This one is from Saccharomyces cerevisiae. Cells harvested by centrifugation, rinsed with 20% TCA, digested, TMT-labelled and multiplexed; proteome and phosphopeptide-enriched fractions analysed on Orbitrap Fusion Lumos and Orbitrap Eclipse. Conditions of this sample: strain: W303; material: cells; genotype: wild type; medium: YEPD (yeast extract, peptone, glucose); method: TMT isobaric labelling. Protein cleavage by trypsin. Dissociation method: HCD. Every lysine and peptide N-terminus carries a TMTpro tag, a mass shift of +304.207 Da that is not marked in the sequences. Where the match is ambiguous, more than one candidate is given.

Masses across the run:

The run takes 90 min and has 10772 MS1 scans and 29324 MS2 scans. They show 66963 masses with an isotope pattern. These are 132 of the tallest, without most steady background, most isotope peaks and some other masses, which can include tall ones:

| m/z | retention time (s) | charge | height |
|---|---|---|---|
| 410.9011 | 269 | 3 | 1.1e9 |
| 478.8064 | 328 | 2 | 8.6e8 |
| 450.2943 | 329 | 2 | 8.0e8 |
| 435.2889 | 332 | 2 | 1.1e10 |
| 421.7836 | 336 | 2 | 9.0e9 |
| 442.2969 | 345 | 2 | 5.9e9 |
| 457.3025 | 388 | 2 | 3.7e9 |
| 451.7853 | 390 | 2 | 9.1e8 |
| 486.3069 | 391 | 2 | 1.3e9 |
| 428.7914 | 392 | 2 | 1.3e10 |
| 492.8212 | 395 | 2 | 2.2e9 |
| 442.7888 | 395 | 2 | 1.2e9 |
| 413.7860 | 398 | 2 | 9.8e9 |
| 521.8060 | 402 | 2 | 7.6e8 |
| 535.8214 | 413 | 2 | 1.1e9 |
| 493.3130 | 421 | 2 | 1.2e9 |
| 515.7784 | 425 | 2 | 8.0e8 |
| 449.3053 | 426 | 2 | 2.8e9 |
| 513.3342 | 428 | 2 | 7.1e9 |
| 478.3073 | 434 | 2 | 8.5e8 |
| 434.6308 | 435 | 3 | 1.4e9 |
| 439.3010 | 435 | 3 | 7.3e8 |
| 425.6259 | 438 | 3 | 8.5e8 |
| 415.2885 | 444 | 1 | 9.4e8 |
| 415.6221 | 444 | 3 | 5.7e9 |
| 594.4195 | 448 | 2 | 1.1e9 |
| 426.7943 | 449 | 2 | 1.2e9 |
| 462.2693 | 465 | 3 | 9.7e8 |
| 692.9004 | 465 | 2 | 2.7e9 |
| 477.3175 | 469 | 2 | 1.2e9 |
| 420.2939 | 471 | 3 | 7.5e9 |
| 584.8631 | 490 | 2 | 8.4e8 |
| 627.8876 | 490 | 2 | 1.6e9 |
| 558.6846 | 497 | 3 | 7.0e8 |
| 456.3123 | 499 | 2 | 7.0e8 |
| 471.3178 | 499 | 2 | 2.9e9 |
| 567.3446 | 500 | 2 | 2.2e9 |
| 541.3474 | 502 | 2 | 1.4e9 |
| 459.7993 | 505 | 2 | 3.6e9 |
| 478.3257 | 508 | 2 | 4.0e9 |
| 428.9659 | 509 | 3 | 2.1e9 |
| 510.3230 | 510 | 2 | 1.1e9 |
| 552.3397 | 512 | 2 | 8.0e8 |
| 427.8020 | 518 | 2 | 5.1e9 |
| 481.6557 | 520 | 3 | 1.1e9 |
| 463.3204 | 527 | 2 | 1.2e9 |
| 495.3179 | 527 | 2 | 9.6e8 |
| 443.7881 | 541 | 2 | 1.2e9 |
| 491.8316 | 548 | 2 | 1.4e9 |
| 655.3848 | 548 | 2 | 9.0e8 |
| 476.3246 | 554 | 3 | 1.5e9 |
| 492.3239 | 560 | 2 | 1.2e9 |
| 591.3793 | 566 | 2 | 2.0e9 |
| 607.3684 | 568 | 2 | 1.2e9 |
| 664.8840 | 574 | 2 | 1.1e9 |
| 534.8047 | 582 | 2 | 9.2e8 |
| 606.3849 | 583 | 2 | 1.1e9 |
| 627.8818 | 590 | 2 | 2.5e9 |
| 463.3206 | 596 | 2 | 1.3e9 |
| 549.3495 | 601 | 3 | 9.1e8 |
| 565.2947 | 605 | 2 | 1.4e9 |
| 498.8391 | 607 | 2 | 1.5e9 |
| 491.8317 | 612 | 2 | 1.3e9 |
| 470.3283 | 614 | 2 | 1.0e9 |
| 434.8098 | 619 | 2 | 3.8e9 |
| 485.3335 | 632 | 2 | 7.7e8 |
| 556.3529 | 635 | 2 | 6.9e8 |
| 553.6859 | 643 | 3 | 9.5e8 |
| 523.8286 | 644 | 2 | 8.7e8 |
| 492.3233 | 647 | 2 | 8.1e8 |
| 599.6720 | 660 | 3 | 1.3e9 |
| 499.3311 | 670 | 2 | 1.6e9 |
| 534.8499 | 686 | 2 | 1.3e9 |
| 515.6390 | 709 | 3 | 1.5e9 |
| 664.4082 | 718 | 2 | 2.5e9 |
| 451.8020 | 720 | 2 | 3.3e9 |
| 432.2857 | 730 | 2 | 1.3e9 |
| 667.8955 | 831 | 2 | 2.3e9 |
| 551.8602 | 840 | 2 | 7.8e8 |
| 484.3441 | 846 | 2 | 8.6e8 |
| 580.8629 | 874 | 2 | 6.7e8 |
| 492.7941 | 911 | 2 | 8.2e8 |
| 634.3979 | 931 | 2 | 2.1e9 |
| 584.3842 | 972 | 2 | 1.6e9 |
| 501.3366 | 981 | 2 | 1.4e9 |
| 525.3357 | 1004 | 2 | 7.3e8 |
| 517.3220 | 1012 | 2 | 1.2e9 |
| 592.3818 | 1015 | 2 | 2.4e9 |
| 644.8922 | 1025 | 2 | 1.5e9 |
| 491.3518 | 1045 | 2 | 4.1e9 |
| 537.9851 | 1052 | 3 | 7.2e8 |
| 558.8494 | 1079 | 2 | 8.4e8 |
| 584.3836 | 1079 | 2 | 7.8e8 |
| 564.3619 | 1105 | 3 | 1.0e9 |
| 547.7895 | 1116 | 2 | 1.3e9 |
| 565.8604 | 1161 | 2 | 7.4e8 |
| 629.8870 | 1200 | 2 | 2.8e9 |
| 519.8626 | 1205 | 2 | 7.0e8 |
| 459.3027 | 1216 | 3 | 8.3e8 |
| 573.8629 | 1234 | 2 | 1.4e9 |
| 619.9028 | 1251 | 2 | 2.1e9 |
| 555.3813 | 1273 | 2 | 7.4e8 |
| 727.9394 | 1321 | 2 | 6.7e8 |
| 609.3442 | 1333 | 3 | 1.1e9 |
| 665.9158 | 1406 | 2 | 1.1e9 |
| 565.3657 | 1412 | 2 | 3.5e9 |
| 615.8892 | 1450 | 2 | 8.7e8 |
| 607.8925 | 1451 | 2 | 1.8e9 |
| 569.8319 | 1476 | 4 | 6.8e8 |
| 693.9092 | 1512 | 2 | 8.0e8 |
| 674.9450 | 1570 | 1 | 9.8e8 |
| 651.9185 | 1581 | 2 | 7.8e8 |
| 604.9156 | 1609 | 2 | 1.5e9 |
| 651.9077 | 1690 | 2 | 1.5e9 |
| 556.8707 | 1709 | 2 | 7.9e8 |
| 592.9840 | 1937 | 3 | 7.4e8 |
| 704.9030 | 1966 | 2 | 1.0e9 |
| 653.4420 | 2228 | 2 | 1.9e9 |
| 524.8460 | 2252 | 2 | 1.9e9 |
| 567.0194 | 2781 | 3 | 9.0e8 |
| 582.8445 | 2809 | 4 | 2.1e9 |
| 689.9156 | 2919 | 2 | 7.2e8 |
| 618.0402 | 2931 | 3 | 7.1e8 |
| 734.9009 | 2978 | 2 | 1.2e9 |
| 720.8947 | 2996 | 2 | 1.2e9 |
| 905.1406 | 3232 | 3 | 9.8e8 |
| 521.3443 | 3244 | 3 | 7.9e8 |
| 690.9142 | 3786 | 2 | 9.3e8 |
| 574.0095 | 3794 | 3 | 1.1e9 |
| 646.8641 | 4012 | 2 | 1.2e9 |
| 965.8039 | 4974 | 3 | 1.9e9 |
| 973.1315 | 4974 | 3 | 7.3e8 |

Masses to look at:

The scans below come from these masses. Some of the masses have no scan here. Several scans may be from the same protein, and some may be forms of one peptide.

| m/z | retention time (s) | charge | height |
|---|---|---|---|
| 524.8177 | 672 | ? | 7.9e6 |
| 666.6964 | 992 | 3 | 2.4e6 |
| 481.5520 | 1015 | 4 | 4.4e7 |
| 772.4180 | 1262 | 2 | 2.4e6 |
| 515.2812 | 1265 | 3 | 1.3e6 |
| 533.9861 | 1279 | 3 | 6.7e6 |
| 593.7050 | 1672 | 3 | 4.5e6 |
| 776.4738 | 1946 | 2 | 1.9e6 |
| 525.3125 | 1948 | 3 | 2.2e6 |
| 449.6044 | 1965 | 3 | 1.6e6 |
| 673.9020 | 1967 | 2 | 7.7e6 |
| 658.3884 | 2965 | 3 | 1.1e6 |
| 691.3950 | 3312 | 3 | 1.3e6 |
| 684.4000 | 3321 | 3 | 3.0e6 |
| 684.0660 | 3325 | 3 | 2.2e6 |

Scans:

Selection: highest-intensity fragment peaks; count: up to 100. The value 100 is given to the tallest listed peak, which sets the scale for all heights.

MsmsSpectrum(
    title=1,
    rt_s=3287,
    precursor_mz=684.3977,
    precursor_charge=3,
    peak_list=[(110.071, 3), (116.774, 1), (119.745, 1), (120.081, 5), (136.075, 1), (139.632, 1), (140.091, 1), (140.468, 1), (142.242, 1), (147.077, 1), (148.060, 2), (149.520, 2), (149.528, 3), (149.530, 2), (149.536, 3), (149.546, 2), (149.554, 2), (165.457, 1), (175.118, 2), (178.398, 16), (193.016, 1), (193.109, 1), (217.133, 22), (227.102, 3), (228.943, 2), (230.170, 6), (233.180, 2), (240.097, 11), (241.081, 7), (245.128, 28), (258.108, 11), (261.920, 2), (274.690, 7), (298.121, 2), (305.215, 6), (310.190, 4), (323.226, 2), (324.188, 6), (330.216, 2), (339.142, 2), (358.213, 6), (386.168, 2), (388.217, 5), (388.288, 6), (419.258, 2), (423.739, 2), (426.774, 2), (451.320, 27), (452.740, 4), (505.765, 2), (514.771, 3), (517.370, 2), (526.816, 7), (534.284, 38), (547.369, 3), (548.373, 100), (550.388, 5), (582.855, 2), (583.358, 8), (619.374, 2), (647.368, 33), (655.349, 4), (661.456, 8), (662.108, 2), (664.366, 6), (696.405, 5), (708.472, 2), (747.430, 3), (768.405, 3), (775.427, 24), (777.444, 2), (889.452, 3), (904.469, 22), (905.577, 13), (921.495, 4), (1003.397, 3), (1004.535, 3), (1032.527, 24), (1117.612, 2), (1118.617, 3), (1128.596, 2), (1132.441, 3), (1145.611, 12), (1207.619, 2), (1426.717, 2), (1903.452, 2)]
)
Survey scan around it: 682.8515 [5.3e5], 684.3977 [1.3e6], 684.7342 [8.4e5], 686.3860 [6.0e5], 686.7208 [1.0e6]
Potential peptides: {"NDLQEQLPFIPK picked at isotope +1": 0.99}
Protein: Large ribosomal subunit protein mL49 (IMG2, P25642)
Labelled peaks: 548.373 y2; 534.284 b2; 647.368 b3; 245.128 int PF; 451.320 y1; 775.427 b4; 1032.527 b6; 217.133 int PF-CO; 904.469 b5; 905.577 y5; 1145.611 b7; 258.108 int QE; 240.097 int QE-H2O; 661.456 y3; 274.690 y2^2; 358.213 int LPF; 305.215 intact tag; 120.081 immonium F; 747.430 a4; 1004.535 a6; 1118.617 a7 isotope; 619.374 a3; 1128.596 b7-NH3; 419.258 b1; 1117.612 a7; 386.168 int QEQ

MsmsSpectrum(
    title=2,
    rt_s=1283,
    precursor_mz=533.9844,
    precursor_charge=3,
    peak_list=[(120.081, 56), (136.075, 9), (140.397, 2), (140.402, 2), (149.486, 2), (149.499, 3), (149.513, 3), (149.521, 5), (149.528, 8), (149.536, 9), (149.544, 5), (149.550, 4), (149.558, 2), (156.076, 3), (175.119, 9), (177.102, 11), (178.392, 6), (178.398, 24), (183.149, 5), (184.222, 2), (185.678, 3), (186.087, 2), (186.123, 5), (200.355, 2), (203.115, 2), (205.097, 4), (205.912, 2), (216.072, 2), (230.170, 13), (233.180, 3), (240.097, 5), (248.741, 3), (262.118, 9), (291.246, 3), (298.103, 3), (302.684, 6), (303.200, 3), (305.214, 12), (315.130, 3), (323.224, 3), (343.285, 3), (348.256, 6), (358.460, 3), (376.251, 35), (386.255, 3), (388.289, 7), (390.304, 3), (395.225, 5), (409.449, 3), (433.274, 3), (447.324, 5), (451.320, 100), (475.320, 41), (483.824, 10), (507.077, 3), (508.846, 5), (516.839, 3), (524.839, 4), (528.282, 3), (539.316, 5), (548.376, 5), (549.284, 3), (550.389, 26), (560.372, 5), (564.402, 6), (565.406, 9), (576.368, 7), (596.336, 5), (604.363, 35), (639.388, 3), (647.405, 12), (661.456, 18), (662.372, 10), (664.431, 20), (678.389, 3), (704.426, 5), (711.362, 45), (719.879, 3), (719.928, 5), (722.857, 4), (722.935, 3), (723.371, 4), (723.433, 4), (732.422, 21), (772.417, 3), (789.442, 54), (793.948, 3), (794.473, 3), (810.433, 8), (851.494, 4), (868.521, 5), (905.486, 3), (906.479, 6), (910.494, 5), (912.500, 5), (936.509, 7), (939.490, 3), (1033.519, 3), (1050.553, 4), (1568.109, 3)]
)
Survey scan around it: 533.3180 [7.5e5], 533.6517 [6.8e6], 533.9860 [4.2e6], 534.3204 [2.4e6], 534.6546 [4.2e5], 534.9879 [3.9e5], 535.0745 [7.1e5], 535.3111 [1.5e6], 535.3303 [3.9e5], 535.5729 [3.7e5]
Potential peptides: {"AVEQGFNVK": 0.99}
Protein: V-type proton ATPase subunit B (VMA2, P16140)
Labelled peaks: 451.320 y1; 120.081 immonium F; 789.442 b5; 475.320 b2; 376.251 b1; 604.363 b3; 550.389 y2; 732.422 b4; 664.431 y3; 647.405 y3-NH3; 305.214 intact tag; 177.102 int GF-CO; 262.118 int FN; 936.509 b6; 576.368 a3; 348.256 a1; 868.521 y5; 447.324 a2; 704.426 a4; 1050.553 b7; 851.494 y5-NH3; 205.097 int GF; 772.417 b5-NH3; 1033.519 b7-NH3; 315.130 int EQG; 794.473 y4-NH3; 186.087 int QG

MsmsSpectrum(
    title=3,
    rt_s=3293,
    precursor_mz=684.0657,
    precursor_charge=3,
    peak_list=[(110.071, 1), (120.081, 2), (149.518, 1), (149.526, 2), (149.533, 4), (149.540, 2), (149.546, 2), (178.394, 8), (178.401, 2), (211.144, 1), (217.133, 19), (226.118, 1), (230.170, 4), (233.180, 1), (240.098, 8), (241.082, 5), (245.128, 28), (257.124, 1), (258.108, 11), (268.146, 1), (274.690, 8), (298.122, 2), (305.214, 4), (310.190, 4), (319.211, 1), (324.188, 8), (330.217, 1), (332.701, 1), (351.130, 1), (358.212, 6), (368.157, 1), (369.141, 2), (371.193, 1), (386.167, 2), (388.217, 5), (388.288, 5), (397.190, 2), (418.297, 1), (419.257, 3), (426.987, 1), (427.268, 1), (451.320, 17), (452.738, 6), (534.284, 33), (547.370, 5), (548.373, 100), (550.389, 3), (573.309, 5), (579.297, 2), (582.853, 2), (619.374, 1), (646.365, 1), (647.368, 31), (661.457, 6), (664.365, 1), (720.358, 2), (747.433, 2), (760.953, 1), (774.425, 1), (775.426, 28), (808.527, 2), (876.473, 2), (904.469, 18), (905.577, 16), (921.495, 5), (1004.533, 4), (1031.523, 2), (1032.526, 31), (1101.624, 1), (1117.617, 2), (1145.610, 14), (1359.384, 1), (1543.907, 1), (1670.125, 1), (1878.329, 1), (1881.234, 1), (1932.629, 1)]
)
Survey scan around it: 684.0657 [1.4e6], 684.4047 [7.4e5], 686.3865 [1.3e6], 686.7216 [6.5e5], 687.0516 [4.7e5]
Potential peptides: {"NDLQEQLPFIPK": 0.99}
Protein: Large ribosomal subunit protein mL49 (IMG2, P25642)
Labelled peaks: 548.373 y2; 534.284 b2; 1032.526 b6; 647.368 b3; 245.128 int PF; 775.426 b4; 217.133 int PF-CO; 904.469 b5; 451.320 y1; 905.577 y5; 1145.610 b7; 258.108 int QE; 240.098 int QE-H2O; 274.690 y2^2; 661.457 y3; 358.212 int LPF; 305.214 intact tag; 1004.533 a6; 419.257 b1; 1117.617 a7; 120.081 immonium F; 876.473 a5; 808.527 y4; 747.433 a4; 386.167 int QEQ; 619.374 a3; 368.157 int QEQ-H2O; 211.144 int LP; 371.193 int LQE

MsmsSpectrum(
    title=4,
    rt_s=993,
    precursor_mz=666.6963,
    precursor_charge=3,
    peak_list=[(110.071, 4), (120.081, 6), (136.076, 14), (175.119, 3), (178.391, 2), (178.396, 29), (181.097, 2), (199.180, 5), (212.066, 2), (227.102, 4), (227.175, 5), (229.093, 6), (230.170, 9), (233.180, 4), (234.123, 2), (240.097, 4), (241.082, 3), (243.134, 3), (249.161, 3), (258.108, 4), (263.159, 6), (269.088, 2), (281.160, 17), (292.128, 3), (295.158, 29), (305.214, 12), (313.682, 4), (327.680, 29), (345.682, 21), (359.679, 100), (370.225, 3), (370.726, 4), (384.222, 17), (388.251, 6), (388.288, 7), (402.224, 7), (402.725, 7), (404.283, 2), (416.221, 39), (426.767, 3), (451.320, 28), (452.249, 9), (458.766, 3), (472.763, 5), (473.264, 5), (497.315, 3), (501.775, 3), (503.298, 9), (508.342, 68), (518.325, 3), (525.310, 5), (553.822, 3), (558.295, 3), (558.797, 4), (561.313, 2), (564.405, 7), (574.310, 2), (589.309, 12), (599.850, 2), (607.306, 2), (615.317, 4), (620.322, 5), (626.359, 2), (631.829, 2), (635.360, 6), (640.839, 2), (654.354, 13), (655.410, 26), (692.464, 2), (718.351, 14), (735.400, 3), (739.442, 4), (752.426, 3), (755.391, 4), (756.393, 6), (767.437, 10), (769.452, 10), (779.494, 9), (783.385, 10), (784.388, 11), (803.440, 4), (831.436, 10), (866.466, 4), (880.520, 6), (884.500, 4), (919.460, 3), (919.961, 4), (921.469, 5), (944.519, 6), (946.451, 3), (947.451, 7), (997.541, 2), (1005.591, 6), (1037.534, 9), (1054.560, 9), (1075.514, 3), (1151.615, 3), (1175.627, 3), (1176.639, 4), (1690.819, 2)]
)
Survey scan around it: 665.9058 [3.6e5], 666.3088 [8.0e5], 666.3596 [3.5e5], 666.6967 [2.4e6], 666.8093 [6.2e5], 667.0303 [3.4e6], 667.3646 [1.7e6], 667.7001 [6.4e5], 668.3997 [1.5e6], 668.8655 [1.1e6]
Potential peptides: {"M[+15.9949]HELIGNNNFGK": 0.99}
Protein: Large ribosomal subunit protein mL49 (IMG2, P25642)
Labelled peaks: 359.679 b3^2; 508.342 y2; 416.221 b4^2; 295.158 b2^2; 451.320 y1; 655.410 y3; 718.351 b3; 654.354 b3-CH4SO; 305.214 intact tag; 589.309 b2; 767.437 b4-CH4SO; 831.436 b4; 769.452 y4; 452.249 b1; 1037.534 y7-NH3; 1054.560 y7; 880.520 b5-CH4SO; 229.093 int NN; 120.081 immonium F; 944.519 b5; 473.264 b5^2 isotope; 525.310 b2-CH4SO; 472.763 b5^2; 199.180 int LI-CO; 227.175 int LI; 803.440 a4; 110.071 immonium H; 866.466 y5-NH3; 615.317 b8^2; 558.797 b7^2 isotope; 752.426 y4-NH3; 558.295 b7^2; 243.134 int EL; 561.313 a2; 997.541 y6

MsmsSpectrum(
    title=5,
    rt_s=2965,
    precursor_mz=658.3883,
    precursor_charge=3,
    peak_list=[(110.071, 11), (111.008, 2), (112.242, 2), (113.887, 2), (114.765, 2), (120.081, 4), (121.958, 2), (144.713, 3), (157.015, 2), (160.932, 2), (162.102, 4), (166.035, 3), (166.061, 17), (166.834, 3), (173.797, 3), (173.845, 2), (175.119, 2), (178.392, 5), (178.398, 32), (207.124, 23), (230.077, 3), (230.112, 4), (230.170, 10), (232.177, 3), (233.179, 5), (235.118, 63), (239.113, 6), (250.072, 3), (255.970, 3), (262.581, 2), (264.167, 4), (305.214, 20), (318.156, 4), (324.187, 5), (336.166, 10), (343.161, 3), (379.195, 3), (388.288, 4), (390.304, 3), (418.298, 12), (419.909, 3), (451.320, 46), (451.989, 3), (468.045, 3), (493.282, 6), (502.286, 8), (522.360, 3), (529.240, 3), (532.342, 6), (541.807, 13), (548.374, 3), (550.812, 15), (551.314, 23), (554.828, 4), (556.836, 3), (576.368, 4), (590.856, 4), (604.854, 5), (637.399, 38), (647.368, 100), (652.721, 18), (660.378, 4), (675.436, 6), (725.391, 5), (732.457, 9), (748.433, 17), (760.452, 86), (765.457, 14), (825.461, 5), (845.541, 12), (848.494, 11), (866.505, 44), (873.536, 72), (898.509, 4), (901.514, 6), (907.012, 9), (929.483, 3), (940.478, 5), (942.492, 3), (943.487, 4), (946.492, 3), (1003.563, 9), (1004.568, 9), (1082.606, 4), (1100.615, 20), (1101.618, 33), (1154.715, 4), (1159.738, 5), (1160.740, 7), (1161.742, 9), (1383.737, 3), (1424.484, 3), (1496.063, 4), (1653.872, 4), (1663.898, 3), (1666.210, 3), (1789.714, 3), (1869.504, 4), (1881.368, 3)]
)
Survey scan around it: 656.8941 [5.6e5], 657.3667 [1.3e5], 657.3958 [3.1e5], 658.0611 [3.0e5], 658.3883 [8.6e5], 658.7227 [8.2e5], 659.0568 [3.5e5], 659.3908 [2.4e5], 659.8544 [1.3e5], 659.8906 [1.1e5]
Potential peptides: {"LNDLIPHTQWK": 0.99}
Protein: Sphingosine-1-phosphate lyase (DPL1, Q05567)
Labelled peaks: 647.368 b3; 760.452 b4; 873.536 b5; 235.118 int PH; 451.320 y1; 866.505 y4; 637.399 y2; 207.124 int PH-CO; 1100.615 y6; 305.214 intact tag; 748.433 y3-NH3; 550.812 y6^2; 765.457 y3; 541.807 y6-H2O^2; 418.298 b1; 845.541 a5; 110.071 immonium H; 848.494 y4-H2O; 336.166 int PHT; 1004.568 y5 isotope; 732.457 a4; 1003.563 y5; 502.286 y5^2; 532.342 b2; 239.113 int HT; 493.282 y5-H2O^2; 604.854 b8^2; 1082.606 y6-H2O; 230.112 int TQ; 318.156 int PHT-H2O; 390.304 a1; 230.077 int ND; 343.161 int NDL

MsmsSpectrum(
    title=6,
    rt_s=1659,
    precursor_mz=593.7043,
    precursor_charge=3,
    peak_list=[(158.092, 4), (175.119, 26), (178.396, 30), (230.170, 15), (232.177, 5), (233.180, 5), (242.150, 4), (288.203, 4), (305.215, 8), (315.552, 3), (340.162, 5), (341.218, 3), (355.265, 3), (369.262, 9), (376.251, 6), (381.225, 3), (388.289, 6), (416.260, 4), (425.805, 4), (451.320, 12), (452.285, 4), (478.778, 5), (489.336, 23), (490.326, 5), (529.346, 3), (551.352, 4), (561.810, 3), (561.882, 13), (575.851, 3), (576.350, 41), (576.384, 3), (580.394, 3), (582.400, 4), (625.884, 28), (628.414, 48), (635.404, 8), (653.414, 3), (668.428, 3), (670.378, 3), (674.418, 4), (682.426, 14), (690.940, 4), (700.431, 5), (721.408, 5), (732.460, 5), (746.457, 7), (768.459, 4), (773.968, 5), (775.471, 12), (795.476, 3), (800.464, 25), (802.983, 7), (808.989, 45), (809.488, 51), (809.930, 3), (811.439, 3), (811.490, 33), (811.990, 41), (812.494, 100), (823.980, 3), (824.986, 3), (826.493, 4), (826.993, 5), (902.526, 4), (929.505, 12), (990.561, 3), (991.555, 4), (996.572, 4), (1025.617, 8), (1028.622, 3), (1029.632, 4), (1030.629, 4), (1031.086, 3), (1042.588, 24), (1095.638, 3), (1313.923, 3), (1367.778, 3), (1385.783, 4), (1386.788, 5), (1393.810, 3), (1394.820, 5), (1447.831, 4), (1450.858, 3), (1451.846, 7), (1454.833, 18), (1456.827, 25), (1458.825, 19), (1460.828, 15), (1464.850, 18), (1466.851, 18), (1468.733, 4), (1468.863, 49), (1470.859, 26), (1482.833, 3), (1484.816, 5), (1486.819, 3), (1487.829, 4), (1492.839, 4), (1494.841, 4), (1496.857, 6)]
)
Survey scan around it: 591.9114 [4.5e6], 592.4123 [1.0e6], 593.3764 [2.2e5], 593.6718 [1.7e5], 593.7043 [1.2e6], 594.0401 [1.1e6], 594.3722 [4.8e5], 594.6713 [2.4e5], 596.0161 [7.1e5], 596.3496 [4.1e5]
Potential peptides: {"KIEGDVIQLR": 0.99}
Protein: Large ribosomal subunit protein mL49 (IMG2, P25642)
Labelled peaks: 628.414 y5; 576.350 b5^2; 625.884 b6^2; 175.119 y1; 800.464 y7; 1042.588 y9; 682.426 b7^2; 929.505 y8; 369.262 b1^2; 305.215 intact tag; 746.457 b8^2; 490.326 b3^2; 288.203 y2; 416.260 y3; 425.805 b2^2; 158.092 y1-NH3; 341.218 int VIQ; 529.346 y4

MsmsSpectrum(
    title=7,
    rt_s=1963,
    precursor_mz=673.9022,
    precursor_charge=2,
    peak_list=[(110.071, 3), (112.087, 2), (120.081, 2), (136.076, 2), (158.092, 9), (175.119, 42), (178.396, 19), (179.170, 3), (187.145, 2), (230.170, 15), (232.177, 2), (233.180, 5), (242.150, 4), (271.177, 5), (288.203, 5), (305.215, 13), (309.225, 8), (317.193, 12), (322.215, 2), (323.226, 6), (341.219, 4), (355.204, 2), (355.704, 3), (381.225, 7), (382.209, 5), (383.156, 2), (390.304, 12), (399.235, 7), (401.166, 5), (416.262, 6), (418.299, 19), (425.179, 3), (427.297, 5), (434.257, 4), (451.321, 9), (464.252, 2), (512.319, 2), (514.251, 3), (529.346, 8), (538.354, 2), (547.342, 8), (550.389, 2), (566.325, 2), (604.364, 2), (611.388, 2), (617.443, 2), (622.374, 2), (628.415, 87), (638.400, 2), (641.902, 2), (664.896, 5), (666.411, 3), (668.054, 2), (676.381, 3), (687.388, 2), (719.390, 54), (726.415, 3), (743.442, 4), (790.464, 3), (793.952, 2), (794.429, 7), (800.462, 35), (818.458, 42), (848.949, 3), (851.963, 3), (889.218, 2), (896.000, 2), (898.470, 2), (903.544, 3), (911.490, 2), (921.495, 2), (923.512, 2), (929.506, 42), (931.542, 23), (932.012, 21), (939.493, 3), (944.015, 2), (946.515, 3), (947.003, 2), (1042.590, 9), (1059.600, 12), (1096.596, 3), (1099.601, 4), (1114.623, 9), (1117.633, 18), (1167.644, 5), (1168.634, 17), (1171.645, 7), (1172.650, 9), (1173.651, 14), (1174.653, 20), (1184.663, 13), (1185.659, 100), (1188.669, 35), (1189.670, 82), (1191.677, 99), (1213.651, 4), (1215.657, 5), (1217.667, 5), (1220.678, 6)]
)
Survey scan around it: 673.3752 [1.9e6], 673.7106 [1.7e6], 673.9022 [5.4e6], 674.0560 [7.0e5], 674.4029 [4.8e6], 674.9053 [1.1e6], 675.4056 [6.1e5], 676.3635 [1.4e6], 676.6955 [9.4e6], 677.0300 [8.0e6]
Relative to scan 6, this peptide measures about 432.30 Da lighter. The peaks in common include scan 6's y1, y2, y3, y4, y5, y7 and y8.
Potential peptides: {"IEGDVIQLR": 0.99}
Protein: Large ribosomal subunit protein mL49 (IMG2, P25642)
Labelled peaks: 628.415 y5; 719.390 b4; 818.458 b5; 929.506 y8; 175.119 y1; 800.462 y7; 931.542 b6; 418.299 b1; 305.215 intact tag; 390.304 a1; 1059.600 b7; 158.092 y1-NH3; 547.342 b2; 529.346 y4; 399.235 y3-NH3; 416.262 y3; 288.203 y2; 271.177 y2-NH3; 401.166 int EGDV; 664.896 prec-H2O^2; 743.442 y6; 341.219 int VIQ; 726.415 y6-NH3; 790.464 a5; 903.544 a6; 112.087 immonium R-NH3; 911.490 y8-H2O; 604.364 b3; 512.319 y4-NH3; 611.388 y5-NH3

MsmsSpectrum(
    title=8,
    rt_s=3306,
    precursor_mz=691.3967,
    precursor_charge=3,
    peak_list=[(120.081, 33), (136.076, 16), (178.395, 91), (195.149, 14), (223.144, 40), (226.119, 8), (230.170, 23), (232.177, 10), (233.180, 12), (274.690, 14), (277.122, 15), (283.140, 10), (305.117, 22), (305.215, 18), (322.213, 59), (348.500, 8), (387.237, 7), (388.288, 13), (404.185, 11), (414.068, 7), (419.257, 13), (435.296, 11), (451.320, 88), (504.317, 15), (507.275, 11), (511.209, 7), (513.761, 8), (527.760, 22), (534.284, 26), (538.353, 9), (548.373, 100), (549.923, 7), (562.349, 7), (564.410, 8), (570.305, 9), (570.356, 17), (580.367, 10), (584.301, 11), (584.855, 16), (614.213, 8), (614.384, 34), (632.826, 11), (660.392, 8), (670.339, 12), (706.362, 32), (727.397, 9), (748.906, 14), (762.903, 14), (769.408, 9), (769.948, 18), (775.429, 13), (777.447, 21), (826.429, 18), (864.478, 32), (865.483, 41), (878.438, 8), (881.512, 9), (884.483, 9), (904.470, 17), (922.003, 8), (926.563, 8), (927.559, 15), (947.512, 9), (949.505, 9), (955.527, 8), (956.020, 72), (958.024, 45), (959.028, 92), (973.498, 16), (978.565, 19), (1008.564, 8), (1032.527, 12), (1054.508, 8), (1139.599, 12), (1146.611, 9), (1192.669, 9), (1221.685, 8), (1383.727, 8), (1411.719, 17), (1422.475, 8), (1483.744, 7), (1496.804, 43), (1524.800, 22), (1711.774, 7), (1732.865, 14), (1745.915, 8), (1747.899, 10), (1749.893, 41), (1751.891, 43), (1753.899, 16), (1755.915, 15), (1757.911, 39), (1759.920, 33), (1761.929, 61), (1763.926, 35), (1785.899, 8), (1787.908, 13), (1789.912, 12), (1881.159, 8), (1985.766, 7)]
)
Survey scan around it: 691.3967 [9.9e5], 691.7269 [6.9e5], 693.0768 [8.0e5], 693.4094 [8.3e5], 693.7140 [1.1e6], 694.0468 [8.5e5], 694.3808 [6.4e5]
Potential peptides: unassigned

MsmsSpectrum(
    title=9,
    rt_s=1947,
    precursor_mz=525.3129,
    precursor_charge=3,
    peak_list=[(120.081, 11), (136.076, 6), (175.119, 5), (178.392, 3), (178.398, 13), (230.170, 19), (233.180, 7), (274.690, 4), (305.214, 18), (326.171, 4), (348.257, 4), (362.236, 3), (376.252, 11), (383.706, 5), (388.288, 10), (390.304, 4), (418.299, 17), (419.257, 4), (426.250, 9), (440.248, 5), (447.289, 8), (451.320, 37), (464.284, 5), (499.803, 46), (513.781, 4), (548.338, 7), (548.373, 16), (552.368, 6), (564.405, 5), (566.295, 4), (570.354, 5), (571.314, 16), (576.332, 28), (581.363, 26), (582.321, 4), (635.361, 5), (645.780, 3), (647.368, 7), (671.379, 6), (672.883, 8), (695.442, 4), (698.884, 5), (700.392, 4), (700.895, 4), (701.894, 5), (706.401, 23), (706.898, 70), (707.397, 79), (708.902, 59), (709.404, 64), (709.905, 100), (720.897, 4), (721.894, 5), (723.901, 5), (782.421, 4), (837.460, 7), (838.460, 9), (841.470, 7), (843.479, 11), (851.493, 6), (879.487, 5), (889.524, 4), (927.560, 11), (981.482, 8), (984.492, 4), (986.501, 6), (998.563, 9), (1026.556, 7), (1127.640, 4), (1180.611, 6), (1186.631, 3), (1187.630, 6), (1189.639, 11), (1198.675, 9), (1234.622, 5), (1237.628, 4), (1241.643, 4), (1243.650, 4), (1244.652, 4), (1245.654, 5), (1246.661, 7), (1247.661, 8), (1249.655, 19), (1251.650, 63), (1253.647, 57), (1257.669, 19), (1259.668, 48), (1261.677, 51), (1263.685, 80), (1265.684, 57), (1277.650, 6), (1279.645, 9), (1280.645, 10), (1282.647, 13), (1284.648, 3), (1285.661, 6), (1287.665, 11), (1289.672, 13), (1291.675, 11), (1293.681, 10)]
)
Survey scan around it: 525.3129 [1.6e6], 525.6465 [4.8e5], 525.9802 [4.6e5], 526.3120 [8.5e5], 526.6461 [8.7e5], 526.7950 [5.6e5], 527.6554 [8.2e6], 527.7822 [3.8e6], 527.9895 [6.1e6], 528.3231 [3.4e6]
Potential peptides: no confident match

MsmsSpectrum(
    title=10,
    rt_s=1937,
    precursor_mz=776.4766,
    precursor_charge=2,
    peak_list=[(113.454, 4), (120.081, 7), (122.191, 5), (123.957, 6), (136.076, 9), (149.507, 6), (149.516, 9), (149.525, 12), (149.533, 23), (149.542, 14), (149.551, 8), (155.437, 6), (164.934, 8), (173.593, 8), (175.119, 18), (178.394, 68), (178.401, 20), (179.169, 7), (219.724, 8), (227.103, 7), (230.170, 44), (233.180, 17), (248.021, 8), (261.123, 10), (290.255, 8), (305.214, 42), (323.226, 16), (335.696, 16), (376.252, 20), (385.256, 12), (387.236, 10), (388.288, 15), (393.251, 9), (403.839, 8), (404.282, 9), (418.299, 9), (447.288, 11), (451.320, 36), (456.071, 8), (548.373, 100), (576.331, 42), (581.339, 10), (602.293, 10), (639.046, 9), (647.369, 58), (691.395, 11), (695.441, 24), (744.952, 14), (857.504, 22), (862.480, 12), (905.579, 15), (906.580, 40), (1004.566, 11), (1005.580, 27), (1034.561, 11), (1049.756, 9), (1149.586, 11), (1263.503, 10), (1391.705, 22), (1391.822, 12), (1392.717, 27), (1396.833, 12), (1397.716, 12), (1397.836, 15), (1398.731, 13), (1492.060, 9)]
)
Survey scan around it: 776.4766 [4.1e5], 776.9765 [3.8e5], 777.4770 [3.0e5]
Potential peptides: {"AAEAPIFPK": 0.99}
Protein: Large ribosomal subunit protein mL49 (IMG2, P25642)
Labelled peaks: 548.373 y2; 647.369 b4; 305.214 intact tag; 576.331 b3; 451.320 y1; 695.441 y3; 857.504 b6; 376.252 b1; 905.579 y5; 447.288 b2; 1004.566 b7; 120.081 immonium F

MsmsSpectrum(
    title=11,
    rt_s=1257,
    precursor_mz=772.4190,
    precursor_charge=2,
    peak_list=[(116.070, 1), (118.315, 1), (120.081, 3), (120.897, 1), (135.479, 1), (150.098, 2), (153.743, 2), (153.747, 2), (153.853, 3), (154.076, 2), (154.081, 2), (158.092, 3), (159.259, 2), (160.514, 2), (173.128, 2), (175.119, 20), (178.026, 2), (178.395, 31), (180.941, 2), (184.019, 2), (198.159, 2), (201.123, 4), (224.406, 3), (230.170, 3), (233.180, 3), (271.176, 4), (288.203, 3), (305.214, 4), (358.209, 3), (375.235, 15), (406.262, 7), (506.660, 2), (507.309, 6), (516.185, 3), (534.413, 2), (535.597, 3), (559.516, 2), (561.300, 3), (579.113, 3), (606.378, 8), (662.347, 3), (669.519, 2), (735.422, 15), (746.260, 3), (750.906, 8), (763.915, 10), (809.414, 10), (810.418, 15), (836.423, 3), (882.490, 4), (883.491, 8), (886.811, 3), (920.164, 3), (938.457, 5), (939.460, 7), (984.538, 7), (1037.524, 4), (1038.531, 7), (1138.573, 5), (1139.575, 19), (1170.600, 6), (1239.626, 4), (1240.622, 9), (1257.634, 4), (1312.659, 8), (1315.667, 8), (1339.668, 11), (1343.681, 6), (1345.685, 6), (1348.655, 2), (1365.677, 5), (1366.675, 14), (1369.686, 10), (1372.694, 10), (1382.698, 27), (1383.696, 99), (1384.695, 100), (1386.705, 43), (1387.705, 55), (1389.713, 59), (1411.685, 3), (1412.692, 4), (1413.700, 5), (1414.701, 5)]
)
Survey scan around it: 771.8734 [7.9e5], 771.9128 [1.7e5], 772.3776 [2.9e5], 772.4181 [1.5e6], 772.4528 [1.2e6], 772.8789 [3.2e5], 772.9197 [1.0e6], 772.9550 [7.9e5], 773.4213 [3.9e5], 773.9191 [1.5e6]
Potential peptides: {"TTVEFTGESLR": 0.99}
Protein: V-type proton ATPase subunit B (VMA2, P16140)
Labelled peaks: 175.119 y1; 735.422 b4; 375.235 y3; 809.414 y7; 606.378 b3; 406.262 b1; 507.309 b2; 938.457 y8; 1138.573 y10; 1037.524 y9; 882.490 b5; 271.176 y2-NH3; 305.214 intact tag; 561.300 y5; 158.092 y1-NH3; 120.081 immonium F; 288.203 y2; 358.209 y3-NH3; 662.347 y6

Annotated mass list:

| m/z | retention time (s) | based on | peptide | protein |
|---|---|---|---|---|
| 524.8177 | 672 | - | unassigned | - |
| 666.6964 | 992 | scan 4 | M[+15.9949]HELIGNNNFGK | IMG2 |
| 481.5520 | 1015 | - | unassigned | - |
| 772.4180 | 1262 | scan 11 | TTVEFTGESLR | VMA2 |
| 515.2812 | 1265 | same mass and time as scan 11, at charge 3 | TTVEFTGESLR | VMA2 |
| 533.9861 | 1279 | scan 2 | AVEQGFNVK | VMA2 |
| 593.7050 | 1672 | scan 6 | KIEGDVIQLR | IMG2 |
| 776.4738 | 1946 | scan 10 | AAEAPIFPK | IMG2 |
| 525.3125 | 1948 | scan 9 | unassigned | - |
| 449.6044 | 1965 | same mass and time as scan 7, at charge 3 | IEGDVIQLR | IMG2 |
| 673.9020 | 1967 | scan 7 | IEGDVIQLR | IMG2 |
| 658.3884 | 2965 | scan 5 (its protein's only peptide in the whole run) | LNDLIPHTQWK | DPL1 (rests on one peptide) |
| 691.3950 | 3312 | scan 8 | unassigned | - |
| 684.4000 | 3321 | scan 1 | NDLQEQLPFIPK picked at isotope +1 | IMG2 |
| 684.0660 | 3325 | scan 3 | NDLQEQLPFIPK | IMG2 |

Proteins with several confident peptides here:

- Scans 1, 3, 4, 6, 7 and 10: 5 peptides of Large ribosomal subunit protein mL49 (IMG2, P25642). These scans cover residues 38-46, 52-63 and 95-116 of its 146 residues.
- Scans 2 and 11: 2 peptides of V-type proton ATPase subunit B (VMA2, P16140). These scans cover residues 15-23 and 91-101 of its 517 residues.